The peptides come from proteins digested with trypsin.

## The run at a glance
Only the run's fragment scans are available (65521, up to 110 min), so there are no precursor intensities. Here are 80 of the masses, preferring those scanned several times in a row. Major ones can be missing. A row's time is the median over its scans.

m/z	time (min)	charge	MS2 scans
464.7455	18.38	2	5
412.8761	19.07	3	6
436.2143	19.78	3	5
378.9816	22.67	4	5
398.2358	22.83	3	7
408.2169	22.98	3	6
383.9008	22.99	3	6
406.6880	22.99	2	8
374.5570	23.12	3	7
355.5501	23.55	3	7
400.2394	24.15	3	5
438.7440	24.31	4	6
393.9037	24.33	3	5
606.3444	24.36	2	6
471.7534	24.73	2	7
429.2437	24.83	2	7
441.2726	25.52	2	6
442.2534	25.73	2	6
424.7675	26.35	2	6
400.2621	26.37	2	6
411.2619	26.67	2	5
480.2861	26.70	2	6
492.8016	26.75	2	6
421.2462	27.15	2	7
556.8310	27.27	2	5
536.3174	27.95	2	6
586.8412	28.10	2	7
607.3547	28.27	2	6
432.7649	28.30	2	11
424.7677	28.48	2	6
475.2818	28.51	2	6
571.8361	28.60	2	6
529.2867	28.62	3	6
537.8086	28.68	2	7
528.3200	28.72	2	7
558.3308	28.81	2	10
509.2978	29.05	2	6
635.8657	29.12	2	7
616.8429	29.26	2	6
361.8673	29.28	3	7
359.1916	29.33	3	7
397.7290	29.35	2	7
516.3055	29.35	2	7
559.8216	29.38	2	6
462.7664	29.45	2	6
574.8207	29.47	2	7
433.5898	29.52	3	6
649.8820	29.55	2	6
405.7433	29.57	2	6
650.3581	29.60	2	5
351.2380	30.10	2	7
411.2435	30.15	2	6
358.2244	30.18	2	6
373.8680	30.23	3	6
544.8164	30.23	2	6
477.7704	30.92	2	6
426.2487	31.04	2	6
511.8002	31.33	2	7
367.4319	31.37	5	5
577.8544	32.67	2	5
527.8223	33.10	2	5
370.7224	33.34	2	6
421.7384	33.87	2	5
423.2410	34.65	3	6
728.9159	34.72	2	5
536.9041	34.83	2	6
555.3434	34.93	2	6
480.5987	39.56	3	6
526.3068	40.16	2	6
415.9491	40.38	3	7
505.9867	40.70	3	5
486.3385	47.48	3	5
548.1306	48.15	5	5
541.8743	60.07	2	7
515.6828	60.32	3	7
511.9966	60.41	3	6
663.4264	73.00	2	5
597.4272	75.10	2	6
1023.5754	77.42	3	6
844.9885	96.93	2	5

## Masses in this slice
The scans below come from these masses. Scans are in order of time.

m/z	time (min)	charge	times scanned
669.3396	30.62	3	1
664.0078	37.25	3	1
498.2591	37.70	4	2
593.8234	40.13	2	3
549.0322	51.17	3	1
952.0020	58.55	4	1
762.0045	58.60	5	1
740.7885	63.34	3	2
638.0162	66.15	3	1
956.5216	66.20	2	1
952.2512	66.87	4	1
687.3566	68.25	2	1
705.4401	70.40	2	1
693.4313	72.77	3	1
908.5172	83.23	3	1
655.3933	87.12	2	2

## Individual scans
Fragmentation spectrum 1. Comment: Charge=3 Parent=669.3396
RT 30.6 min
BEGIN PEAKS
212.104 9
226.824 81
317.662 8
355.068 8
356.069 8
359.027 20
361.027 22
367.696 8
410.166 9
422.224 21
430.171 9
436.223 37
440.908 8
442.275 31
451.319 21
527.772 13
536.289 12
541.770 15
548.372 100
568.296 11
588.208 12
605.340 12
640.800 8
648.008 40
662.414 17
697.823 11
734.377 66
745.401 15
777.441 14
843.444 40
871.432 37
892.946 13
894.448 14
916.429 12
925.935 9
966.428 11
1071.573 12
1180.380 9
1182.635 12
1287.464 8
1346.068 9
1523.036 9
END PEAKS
Potential peptides:
1) [TMTpro]-HYEHPNM[Oxidation]DNPK[TMTpro]	near certain, 99%
Ions assigned: internal PN (212.104); b3++ (367.696); internal YEH (430.171); b4++ (436.223); b1 (442.275); y1 (451.319); y7-CH4SO++ (536.289); b6++ (541.770); y2 (548.372); y7++ (568.296); internal PNM[Oxidation]DN (588.208); b2 (605.340); p-CH4SO+++ (648.008); y3 (662.414); b3 (734.377); y4 (777.441); a4 (843.444); b4 (871.432); y7-CH4SO (1071.573)

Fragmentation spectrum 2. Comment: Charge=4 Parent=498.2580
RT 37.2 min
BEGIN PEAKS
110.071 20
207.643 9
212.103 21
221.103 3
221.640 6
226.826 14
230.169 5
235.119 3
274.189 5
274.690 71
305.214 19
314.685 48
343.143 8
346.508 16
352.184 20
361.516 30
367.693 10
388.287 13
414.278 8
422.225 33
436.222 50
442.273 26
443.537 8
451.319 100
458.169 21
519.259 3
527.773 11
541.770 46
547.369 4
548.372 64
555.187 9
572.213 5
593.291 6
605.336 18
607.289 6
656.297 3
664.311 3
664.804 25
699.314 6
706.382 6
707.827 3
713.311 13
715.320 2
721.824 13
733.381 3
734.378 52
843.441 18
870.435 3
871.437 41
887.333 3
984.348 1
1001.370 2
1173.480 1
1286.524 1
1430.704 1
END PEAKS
Against scan 1, this peptide measures about 15.99 Da lighter. Recurring here: that scan's b2, b3, b3++, b4, b4++, b6++, y1 and y2.
Potential peptides:
1) [TMTpro]-HYEHPNMDNPK[TMTpro]	near certain, 99%
Ions assigned: immonium H (110.071); internal PN (212.103); b1++ (221.640); internal HP (235.119); y2++ (274.690); tag ion (305.214); internal PNM (343.143); b6+++ (361.516); b3++ (367.693); a1 (414.278); b4++ (436.222); b1 (442.273); b8+++ (443.537); y1 (451.319); internal PNMD (458.169); b6++ (541.770); y2 (548.372); internal PNMDN (572.213); b2 (605.336); b7++ (607.289); b8-NH3++ (656.297); b8++ (664.804); a3 (706.382); b9-NH3++ (713.311); b9++ (721.824); b3 (734.378); a4 (843.441); b4 (871.437)

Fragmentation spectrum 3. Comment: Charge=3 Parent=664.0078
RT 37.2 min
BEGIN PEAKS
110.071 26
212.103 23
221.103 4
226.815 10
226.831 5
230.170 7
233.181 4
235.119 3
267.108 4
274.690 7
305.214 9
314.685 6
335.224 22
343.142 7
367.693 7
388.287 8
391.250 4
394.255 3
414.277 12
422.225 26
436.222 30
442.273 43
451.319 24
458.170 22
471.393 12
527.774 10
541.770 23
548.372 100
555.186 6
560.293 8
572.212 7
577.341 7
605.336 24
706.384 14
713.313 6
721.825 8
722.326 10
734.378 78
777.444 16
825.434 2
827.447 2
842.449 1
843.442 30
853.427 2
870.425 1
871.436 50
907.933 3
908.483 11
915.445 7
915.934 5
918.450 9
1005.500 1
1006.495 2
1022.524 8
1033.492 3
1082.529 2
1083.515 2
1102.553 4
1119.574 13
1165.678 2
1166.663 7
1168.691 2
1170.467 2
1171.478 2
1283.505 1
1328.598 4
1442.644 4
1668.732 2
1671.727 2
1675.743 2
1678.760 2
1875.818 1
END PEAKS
The same neutral mass as scan 2, in a different charge state and at about the same time. The peaks in common include scan 2's b3++, b4, b4++, b6++, b9++, y1, y2 and y2++.
Potential peptides:
1) [TMTpro]-HYEHPNMDNPK[TMTpro]	near certain, 99%
Ions assigned: immonium H (110.071); internal PN (212.103); internal HP (235.119); internal EH (267.108); y2++ (274.690); tag ion (305.214); internal PNM (343.142); b3++ (367.693); a1 (414.277); b4++ (436.222); b1 (442.273); y1 (451.319); internal PNMD (458.170); b6++ (541.770); y2 (548.372); y7++ (560.293); internal PNMDN (572.212); a2 (577.341); b2 (605.336); a3 (706.384); b9-NH3++ (713.313); b9++ (721.825); b9++ M+1 (722.326); b3 (734.378); y4 (777.444); a4 (843.442); b4-H2O (853.427); b4 (871.436); y5 (908.483); y6-NH3 (1005.500); y6 (1022.524); b6 (1082.529); y7-NH3 (1102.553); y7 (1119.574); b8 (1328.598); b9 (1442.644)

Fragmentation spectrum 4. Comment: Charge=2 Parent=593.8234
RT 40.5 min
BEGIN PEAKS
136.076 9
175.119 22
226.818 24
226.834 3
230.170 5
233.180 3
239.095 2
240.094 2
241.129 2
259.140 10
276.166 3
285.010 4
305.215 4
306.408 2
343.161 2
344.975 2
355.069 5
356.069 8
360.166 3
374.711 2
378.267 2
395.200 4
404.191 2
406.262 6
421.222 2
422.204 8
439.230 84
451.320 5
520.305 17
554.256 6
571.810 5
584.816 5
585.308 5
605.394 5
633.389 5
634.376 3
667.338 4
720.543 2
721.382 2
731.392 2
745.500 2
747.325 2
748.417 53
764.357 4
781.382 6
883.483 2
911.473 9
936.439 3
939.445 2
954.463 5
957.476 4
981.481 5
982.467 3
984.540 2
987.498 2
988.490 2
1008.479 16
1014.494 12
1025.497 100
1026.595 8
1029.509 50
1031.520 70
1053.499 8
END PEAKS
Potential peptides:
1) [TMTpro]-TNLDYTR	near certain, 99%
Ions assigned: immonium Y (136.076); y1 (175.119); y2-NH3 (259.140); y2 (276.166); tag ion (305.215); internal NLD (343.161); a1 (378.267); b1 (406.262); y3-H2O (421.222); y3-NH3 (422.204); y3 (439.230); b2 (520.305); y4 (554.256); p-H2O++ (584.816); p-NH3++ (585.308); a3 (605.394); b3 (633.389); y5 (667.338); b4-NH3 (731.392); b4 (748.417); y6-NH3 (764.357); y6 (781.382); a5 (883.483); b5 (911.473)

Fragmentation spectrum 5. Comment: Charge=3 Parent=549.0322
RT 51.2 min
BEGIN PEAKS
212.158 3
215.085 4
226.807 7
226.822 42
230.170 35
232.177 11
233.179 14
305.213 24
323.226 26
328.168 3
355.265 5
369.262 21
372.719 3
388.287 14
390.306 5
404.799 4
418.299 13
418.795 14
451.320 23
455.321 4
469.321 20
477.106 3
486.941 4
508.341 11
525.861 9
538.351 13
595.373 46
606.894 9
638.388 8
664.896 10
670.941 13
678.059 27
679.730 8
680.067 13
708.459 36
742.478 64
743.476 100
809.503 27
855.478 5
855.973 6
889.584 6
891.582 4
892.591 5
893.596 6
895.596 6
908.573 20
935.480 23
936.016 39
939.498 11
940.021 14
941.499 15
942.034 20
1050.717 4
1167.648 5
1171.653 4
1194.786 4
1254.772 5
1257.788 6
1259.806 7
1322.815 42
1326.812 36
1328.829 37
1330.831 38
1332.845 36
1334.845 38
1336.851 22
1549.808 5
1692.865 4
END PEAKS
Potential peptides:
1) [TMTpro]-K[TMTpro]VTLGSK[TMTpro]	near certain, 99%
Ions assigned: tag ion (305.213); b1++ (369.262); b2++ (418.795); y1 (451.320); b3++ (469.321); b4++ (525.861); y2 (538.351); y3 (595.373); y4 (708.459); y5 (809.503); y6 (908.573); b4 (1050.717)

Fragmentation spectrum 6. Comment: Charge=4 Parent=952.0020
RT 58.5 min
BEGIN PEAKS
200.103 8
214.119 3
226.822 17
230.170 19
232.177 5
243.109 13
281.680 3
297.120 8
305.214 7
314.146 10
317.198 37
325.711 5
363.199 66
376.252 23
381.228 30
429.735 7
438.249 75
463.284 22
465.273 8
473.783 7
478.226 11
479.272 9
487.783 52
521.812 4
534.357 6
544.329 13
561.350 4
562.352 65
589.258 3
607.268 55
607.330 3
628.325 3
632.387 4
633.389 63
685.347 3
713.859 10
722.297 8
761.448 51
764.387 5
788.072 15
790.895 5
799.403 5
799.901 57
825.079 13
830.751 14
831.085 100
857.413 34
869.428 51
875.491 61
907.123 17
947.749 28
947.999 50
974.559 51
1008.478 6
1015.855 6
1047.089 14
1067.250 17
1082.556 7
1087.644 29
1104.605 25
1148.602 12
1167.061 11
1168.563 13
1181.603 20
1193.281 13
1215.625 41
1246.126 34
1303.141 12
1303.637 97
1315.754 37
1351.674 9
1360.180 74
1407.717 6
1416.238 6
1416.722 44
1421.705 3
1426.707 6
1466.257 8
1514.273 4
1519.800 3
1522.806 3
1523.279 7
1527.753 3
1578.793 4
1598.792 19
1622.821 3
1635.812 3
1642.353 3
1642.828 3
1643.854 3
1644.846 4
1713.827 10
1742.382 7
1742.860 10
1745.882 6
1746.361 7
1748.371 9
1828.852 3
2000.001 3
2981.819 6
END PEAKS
Potential peptides:
1) [TMTpro]-ASVAQNVILNETK[TMTpro]DDATGNK[TMTpro]TDEDSTR	near certain, 99%
Ions assigned: internal AQ (200.103); internal NV (214.119); internal QN (243.109); tag ion (305.214); internal AQN (314.146); y3 (363.199); b1 (376.252); b2 (463.284); y4 (478.226); a3 (534.357); b3 (562.352); y5-H2O (589.258); y5 (607.268); y8++ (628.325); b4 (633.389); y9++ (685.347); y10++ (713.859); y6 (722.297); b5 (761.448); y11++ (764.387); y16+++ (788.072); y12-H2O++ (790.895); y12++ (799.901); y17+++ (831.085); y13++ (857.413); b6 (875.491); p-NH3++++ (947.749); p-NH3++++ M+1 (947.999); b7 (974.559); b8 (1087.644); y16++ (1181.603); y17++ (1246.126); y18++ (1303.141); y9-H2O (1351.674); y20-NH3++ (1407.717); y20++ (1416.238); y10 (1426.707); y22-NH3++ (1514.273); y11 (1527.753); y12 (1598.792); y13 (1713.827); y14 (1828.852)

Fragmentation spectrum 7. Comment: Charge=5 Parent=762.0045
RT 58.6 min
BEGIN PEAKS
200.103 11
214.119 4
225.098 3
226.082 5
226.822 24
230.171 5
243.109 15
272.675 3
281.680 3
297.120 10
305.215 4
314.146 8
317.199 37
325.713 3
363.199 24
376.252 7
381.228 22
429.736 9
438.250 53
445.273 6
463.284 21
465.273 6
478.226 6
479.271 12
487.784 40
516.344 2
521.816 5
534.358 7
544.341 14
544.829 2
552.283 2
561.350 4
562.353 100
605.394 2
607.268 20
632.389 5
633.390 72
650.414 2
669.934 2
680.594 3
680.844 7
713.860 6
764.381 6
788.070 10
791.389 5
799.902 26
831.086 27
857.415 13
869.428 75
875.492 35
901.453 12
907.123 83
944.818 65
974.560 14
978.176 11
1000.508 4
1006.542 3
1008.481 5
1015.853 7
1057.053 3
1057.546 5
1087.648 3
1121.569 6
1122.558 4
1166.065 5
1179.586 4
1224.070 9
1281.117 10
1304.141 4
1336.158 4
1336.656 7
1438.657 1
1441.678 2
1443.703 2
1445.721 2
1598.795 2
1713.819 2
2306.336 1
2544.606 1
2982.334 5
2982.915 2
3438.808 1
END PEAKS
Potential peptides:
1) [TMTpro]-ASVAQNVILNETK[TMTpro]DDATGNK[TMTpro]TDEDSTR picked at isotope +1	toss-up, 45%
2) [TMTpro]-ASVAQNVILN[Deamidated]ETK[TMTpro]DDATGNK[TMTpro]TDEDSTR	toss-up, 40%
A deamidated peptide is hard to tell from a heavier isotope of the unmodified one.
Ions assigned for the leading candidate: tag ion (305.215); internal AQN (314.146); y3 (363.199); b1 (376.252); b2-H2O (445.273); b2 (463.284); y4 (478.226); a3 (534.358); b3-H2O (544.341); b3 (562.353); a4 (605.394); y5 (607.268); b4 (633.390); y10++ (713.860); y11++ (764.381); y16+++ (788.070); y12-NH3++ (791.389); y12++ (799.902); y17+++ (831.086); y13++ (857.415); b6 (875.492); b7 (974.560); b8 (1087.648); y15-NH3++ (1122.558); y12 (1598.795); y13 (1713.819)

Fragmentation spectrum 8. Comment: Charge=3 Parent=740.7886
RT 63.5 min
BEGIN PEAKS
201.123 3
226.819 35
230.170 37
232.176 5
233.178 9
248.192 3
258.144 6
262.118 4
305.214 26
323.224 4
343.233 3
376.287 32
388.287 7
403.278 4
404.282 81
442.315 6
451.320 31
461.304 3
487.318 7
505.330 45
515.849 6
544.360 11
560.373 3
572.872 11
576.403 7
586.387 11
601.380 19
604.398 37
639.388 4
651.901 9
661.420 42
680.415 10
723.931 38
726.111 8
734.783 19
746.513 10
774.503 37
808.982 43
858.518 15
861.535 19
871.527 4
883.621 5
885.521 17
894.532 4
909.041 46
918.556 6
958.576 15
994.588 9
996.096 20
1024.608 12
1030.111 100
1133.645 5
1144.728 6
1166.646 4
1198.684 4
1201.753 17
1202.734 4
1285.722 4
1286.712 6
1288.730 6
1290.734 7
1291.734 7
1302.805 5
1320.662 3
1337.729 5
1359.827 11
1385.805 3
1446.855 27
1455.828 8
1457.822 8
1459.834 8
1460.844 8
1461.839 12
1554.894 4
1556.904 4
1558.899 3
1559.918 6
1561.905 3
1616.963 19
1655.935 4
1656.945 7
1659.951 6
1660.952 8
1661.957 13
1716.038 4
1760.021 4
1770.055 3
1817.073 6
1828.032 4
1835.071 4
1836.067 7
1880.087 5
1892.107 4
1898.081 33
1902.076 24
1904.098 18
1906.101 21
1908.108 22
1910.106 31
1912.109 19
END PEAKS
Potential peptides:
1) [TMTpro]-VTVGISGTGGGFK[TMTpro]K[TMTpro]	near certain, 99%
Ions assigned: internal TV (201.123); internal TVG (258.144); internal GGF (262.118); tag ion (305.214); a1 (376.287); b1 (404.282); y2++ (442.315); y1 (451.320); b2-H2O (487.318); b2 (505.330); y3++ (515.849); y4++ (544.360); y5++ (572.872); a3 (576.403); b3-H2O (586.387); y6++ (601.380); b3 (604.398); y7++ (651.901); b4 (661.420); y8++ (680.415); y9++ (723.931); p-H2O+++ (734.783); a5 (746.513); b5 (774.503); y11++ (808.982); y12++ (858.518); b6 (861.535); y2 (883.621); b13++ (885.521); y13++ (909.041); b7 (918.556); b10 (1133.645); y5 (1144.728); y6 (1201.753); y7 (1302.805); b12 (1337.729); y8 (1359.827); y9 (1446.855); y11 (1616.963); y12 (1716.038); y13 (1817.073)

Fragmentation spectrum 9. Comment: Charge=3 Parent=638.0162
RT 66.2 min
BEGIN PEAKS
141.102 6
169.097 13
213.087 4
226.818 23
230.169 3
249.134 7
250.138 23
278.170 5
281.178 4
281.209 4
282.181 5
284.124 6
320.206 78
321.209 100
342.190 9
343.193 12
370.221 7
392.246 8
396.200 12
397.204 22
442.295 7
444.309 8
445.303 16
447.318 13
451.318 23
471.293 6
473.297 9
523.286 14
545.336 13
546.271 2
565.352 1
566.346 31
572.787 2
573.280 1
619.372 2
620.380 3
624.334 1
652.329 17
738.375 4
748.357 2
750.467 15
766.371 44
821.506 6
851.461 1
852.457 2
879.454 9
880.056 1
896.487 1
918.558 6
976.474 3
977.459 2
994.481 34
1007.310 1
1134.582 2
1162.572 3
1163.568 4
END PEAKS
Potential peptides:
1) [TMTpro]-SMENIDPALADK[TMTpro]	near certain, 99%
Ions assigned: internal PAL (282.181); internal DPA (284.124); b1 (392.246); y1 (451.318); b2 (523.286); y2 (566.346); y3-H2O (619.372); a3 (624.334); b3 (652.329); a4 (738.375); b4-H2O (748.357); y4 (750.467); b4 (766.371); y5 (821.506); a5 (851.461); b5 (879.454); y6 (918.558); b6-H2O (976.474); b6-NH3 (977.459); b6 (994.481); a8 (1134.582); b8 (1162.572); b8 M+1 (1163.568)

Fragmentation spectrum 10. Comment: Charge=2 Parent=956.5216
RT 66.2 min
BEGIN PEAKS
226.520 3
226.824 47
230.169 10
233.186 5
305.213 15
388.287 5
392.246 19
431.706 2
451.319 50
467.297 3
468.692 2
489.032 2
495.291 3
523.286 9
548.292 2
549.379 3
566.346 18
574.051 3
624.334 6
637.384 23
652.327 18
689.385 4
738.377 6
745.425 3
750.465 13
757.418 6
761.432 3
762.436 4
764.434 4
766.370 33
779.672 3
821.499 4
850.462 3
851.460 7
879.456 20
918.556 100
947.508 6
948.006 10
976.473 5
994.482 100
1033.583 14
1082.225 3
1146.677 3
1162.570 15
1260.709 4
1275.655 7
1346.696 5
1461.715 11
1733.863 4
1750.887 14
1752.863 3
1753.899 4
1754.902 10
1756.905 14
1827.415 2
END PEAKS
The same neutral mass as scan 9, at another charge and at about the same time. Shared peaks include that scan's b5, b6, b8, y1, y2, y4, y5 and y6.
Potential peptides:
1) [TMTpro]-SMENIDPALADK[TMTpro]	near certain, 99%
Ions assigned: tag ion (305.213); b1 (392.246); y1 (451.319); a2 (495.291); b2 (523.286); y2 (566.346); a3 (624.334); y3 (637.384); b3 (652.327); a4 (738.377); y4 (750.465); b4 (766.370); y5 (821.499); a5 (851.460); b5 (879.456); y6 (918.556); p-H2O++ (947.508); p-NH3++ (948.006); b6-H2O (976.473); b6 (994.482); y7 (1033.583); y8 (1146.677); b8 (1162.570); y9 (1260.709); b9 (1275.655); b10 (1346.696); b11 (1461.715)

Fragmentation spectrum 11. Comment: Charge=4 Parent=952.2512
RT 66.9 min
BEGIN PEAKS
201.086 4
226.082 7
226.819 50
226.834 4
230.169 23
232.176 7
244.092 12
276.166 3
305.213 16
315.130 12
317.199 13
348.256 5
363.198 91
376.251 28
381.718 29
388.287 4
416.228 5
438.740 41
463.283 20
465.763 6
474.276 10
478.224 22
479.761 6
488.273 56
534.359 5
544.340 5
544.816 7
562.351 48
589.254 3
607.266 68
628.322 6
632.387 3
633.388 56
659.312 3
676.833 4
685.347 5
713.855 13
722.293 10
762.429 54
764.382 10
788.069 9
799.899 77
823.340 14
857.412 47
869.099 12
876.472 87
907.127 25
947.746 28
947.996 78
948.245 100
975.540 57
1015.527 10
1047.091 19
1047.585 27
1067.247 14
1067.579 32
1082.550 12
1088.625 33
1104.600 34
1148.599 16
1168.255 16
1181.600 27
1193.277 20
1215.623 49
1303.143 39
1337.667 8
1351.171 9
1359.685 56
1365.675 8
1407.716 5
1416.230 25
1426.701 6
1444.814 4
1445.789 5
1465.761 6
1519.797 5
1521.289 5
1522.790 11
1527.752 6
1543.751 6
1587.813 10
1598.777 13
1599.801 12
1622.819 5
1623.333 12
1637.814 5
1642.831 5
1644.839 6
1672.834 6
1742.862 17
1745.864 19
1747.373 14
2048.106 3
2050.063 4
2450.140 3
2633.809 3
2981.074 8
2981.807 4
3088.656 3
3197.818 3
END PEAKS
Against scan 6, this peptide measures about 1.00 Da heavier. Recurring here: that scan's y11++, y12, y12++, y13++, y16++, y16+++, y18++ and y20++. Shifted by that mass: that scan's b5 to 762.429, b6 to 876.472, b7 to 975.540, b8 to 1088.625.
Potential peptides:
1) [TMTpro]-ASVAQ[Deamidated]NVILNETK[TMTpro]DDATGNK[TMTpro]TDEDSTR	near certain, 99%
Ions assigned: internal AQ[Deamidated] (201.086); internal Q[Deamidated]N (244.092); y2 (276.166); tag ion (305.213); internal AQ[Deamidated]N (315.130); a1 (348.256); y3 (363.198); b1 (376.251); b2 (463.283); y4 (478.224); a3 (534.359); b3-H2O (544.340); b3 (562.351); y5-H2O (589.254); y5 (607.266); y8++ (628.322); b4 (633.388); y9-NH3++ (676.833); y9++ (685.347); y10++ (713.855); y6 (722.293); b5 (762.429); y11++ (764.382); y16+++ (788.069); y12++ (799.899); y7 (823.340); y13++ (857.412); y18+++ (869.099); b6 (876.472); p-H2O++++ (947.746); p-NH3++++ (947.996); p-NH3++++ M+1 (948.245); b7 (975.540); y22+++ (1015.527); b14++ (1047.091); b14++ M+1 (1047.585); b22+++ (1067.247); b22+++ M+1 (1067.579); b8 (1088.625); b15++ (1104.600); b24+++ (1148.599); y16++ (1181.600); y18++ (1303.143); y19-NH3++ (1351.171); y19++ (1359.685); y20-NH3++ (1407.716); y20++ (1416.230); y10 (1426.701); y21++ (1465.761); y22++ (1522.790); y11 (1527.752); y12 (1598.777); y24++ (1622.819); y24++ M+1 (1623.333)

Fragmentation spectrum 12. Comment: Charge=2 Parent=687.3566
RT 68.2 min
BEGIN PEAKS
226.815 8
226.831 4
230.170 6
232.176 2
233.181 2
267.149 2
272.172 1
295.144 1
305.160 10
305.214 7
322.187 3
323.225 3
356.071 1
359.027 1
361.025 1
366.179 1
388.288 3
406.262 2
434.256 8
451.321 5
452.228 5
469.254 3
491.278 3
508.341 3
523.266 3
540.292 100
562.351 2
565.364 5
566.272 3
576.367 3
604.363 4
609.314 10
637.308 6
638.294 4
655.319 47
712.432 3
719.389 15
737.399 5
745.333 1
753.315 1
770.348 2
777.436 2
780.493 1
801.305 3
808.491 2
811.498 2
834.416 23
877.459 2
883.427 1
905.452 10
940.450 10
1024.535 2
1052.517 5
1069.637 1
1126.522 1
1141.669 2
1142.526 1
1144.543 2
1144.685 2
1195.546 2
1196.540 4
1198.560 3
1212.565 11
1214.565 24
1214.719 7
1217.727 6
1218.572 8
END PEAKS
Potential peptides:
1) [TMTpro]-EGLDN[Deamidated]AFFR	near certain, 99%
Ions assigned: internal FF-CO (267.149); internal FF (295.144); y2-NH3 (305.160); tag ion (305.214); y2 (322.187); internal AFF (366.179); a1 (406.262); b1 (434.256); y3-NH3 (452.228); y3 (469.254); b2 (491.278); y4-NH3 (523.266); y4 (540.292); a3 (576.367); b3 (604.363); y5-NH3 (638.294); y5 (655.319); b4 (719.389); y6-NH3 (753.315); y6 (770.348); b5 (834.416); a6 (877.459); y7 (883.427); b6 (905.452); y8 (940.450); b7 (1052.517)

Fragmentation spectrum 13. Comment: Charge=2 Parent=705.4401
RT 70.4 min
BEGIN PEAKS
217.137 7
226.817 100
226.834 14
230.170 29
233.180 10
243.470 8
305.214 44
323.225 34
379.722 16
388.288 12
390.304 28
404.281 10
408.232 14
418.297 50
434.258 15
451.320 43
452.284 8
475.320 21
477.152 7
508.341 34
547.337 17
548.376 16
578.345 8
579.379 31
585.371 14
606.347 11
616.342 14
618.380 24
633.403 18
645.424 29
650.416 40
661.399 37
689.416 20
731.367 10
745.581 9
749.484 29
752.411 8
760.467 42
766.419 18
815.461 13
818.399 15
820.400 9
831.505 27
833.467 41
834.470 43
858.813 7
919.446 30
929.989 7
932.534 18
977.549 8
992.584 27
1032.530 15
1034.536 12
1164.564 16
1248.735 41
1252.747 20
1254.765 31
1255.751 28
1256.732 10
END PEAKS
Potential peptides:
1) [TMTpro]-IGWVAAGK[TMTpro]	near certain, 99%
Ions assigned: tag ion (305.214); a1 (390.304); b1 (418.297); y1 (451.320); b2 (475.320); y2 (508.341); y3 (579.379); a3 (633.403); y4 (650.416); b3 (661.399); y5 (749.484); b4 (760.467); b5 (831.505); y7 (992.584)

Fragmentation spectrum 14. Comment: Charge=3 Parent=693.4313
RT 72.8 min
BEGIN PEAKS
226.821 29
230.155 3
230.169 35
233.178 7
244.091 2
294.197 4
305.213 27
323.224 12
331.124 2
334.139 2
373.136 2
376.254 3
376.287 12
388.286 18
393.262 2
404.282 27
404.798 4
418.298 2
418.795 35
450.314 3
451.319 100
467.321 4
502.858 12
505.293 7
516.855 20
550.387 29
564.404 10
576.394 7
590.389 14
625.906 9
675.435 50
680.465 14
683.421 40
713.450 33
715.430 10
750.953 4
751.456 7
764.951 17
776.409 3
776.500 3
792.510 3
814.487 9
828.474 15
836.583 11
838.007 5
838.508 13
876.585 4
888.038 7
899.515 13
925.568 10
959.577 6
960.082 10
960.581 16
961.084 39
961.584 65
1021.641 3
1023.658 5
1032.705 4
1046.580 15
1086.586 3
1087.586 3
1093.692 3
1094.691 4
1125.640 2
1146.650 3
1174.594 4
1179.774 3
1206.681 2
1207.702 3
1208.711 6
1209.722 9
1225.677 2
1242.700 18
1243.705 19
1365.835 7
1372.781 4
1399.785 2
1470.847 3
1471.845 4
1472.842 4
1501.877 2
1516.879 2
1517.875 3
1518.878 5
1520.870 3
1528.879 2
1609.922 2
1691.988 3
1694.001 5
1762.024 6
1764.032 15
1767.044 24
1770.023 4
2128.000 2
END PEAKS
Potential peptides:
1) [TMTpro]-VK[TMTpro]PVFADYVK[TMTpro]	near certain, 99%
Ions assigned: tag ion (305.213); internal FAD (334.139); a1 (376.287); b1 (404.282); b2++ (418.795); y1 (451.319); b3++ (467.321); b4++ (516.855); y2 (550.387); b5++ (590.389); b6++ (625.906); b7++ (683.421); y3 (713.450); b8++ (764.951); internal K[TMTpro]PVF (776.500); b9++ (814.487); y4 (828.474); b2 (836.583); y9++ (838.007); y5 (899.515); b4 (1032.705); y6 (1046.580); b5 (1179.774); y8-NH3 (1225.677); y8 (1242.700); y8 M+1 (1243.705); b7 (1365.835)

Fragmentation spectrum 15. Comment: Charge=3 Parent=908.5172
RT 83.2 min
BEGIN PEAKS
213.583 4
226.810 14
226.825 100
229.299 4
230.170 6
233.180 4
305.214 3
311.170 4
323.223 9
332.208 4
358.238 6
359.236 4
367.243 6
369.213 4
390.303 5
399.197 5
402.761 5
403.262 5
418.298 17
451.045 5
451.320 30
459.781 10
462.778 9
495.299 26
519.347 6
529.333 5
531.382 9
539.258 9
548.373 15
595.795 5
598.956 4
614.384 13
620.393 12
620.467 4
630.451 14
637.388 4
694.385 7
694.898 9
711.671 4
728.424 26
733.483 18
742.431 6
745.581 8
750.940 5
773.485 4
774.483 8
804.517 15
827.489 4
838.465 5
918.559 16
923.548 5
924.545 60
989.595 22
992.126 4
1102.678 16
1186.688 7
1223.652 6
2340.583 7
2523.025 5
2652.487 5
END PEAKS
Potential peptides:
1) [TMTpro]-LTTIANALGNNINGQPVNYK[TMTpro]	near certain, 99%
Ions assigned: tag ion (305.214); internal PVN (311.170); a1 (390.303); internal LGNN (399.197); b1 (418.298); y1 (451.320); y5++ (462.778); b2 (519.347); y2 (614.384); b3 (620.393); y3 (728.424); b4 (733.483); b5 (804.517); y4 (827.489); b6 (918.559); y5 (924.545); b7 (989.595); b8 (1102.678)

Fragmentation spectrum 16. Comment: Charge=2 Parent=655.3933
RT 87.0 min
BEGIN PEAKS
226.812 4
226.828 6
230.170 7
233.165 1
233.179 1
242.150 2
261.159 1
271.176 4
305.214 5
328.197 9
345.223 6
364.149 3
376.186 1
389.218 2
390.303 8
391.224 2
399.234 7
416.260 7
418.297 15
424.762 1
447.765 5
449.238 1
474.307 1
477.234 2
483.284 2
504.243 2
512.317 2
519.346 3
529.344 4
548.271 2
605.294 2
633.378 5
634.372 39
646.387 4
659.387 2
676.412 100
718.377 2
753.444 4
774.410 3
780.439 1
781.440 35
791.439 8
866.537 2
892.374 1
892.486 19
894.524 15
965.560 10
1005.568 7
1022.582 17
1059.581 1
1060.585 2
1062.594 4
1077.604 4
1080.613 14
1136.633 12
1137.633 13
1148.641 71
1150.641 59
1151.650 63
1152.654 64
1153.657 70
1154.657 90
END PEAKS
Potential peptides:
1) [TMTpro]-LTDFLAGIR	near certain, 99%
Ions assigned: internal LAG (242.150); y2-NH3 (271.176); tag ion (305.214); y3-NH3 (328.197); y3 (345.223); internal TDF (364.149); internal DFL (376.186); internal FLAG (389.218); a1 (390.303); y4-NH3 (399.234); y4 (416.260); b1 (418.297); internal TDFL (477.234); y5-NH3 (512.317); b2 (519.346); y5 (529.344); b3 (634.372); p-H2O++ (646.387); y6-NH3 (659.387); y6 (676.412); a4 (753.444); y7-NH3 (774.410); b4 (781.440); y7 (791.439); y8 (892.486); b5 (894.524); b6 (965.560); b7 (1022.582)

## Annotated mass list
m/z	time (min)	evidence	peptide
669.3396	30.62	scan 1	[TMTpro]-HYEHPNM[Oxidation]DNPK[TMTpro]
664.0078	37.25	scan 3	[TMTpro]-HYEHPNMDNPK[TMTpro]
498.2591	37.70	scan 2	[TMTpro]-HYEHPNMDNPK[TMTpro]
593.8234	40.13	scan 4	[TMTpro]-TNLDYTR
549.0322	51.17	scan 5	[TMTpro]-K[TMTpro]VTLGSK[TMTpro]
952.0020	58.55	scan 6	[TMTpro]-ASVAQNVILNETK[TMTpro]DDATGNK[TMTpro]TDEDSTR
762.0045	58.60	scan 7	[TMTpro]-ASVAQNVILNETK[TMTpro]DDATGNK[TMTpro]TDEDSTR picked at isotope +1 (uncertain)
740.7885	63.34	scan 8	[TMTpro]-VTVGISGTGGGFK[TMTpro]K[TMTpro]
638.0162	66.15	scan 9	[TMTpro]-SMENIDPALADK[TMTpro]
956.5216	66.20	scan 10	[TMTpro]-SMENIDPALADK[TMTpro]
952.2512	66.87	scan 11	[TMTpro]-ASVAQ[Deamidated]NVILNETK[TMTpro]DDATGNK[TMTpro]TDEDSTR
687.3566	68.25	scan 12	[TMTpro]-EGLDN[Deamidated]AFFR
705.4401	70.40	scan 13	[TMTpro]-IGWVAAGK[TMTpro]
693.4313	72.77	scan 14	[TMTpro]-VK[TMTpro]PVFADYVK[TMTpro]
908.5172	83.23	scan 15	[TMTpro]-LTTIANALGNNINGQPVNYK[TMTpro]
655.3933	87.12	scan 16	[TMTpro]-LTDFLAGIR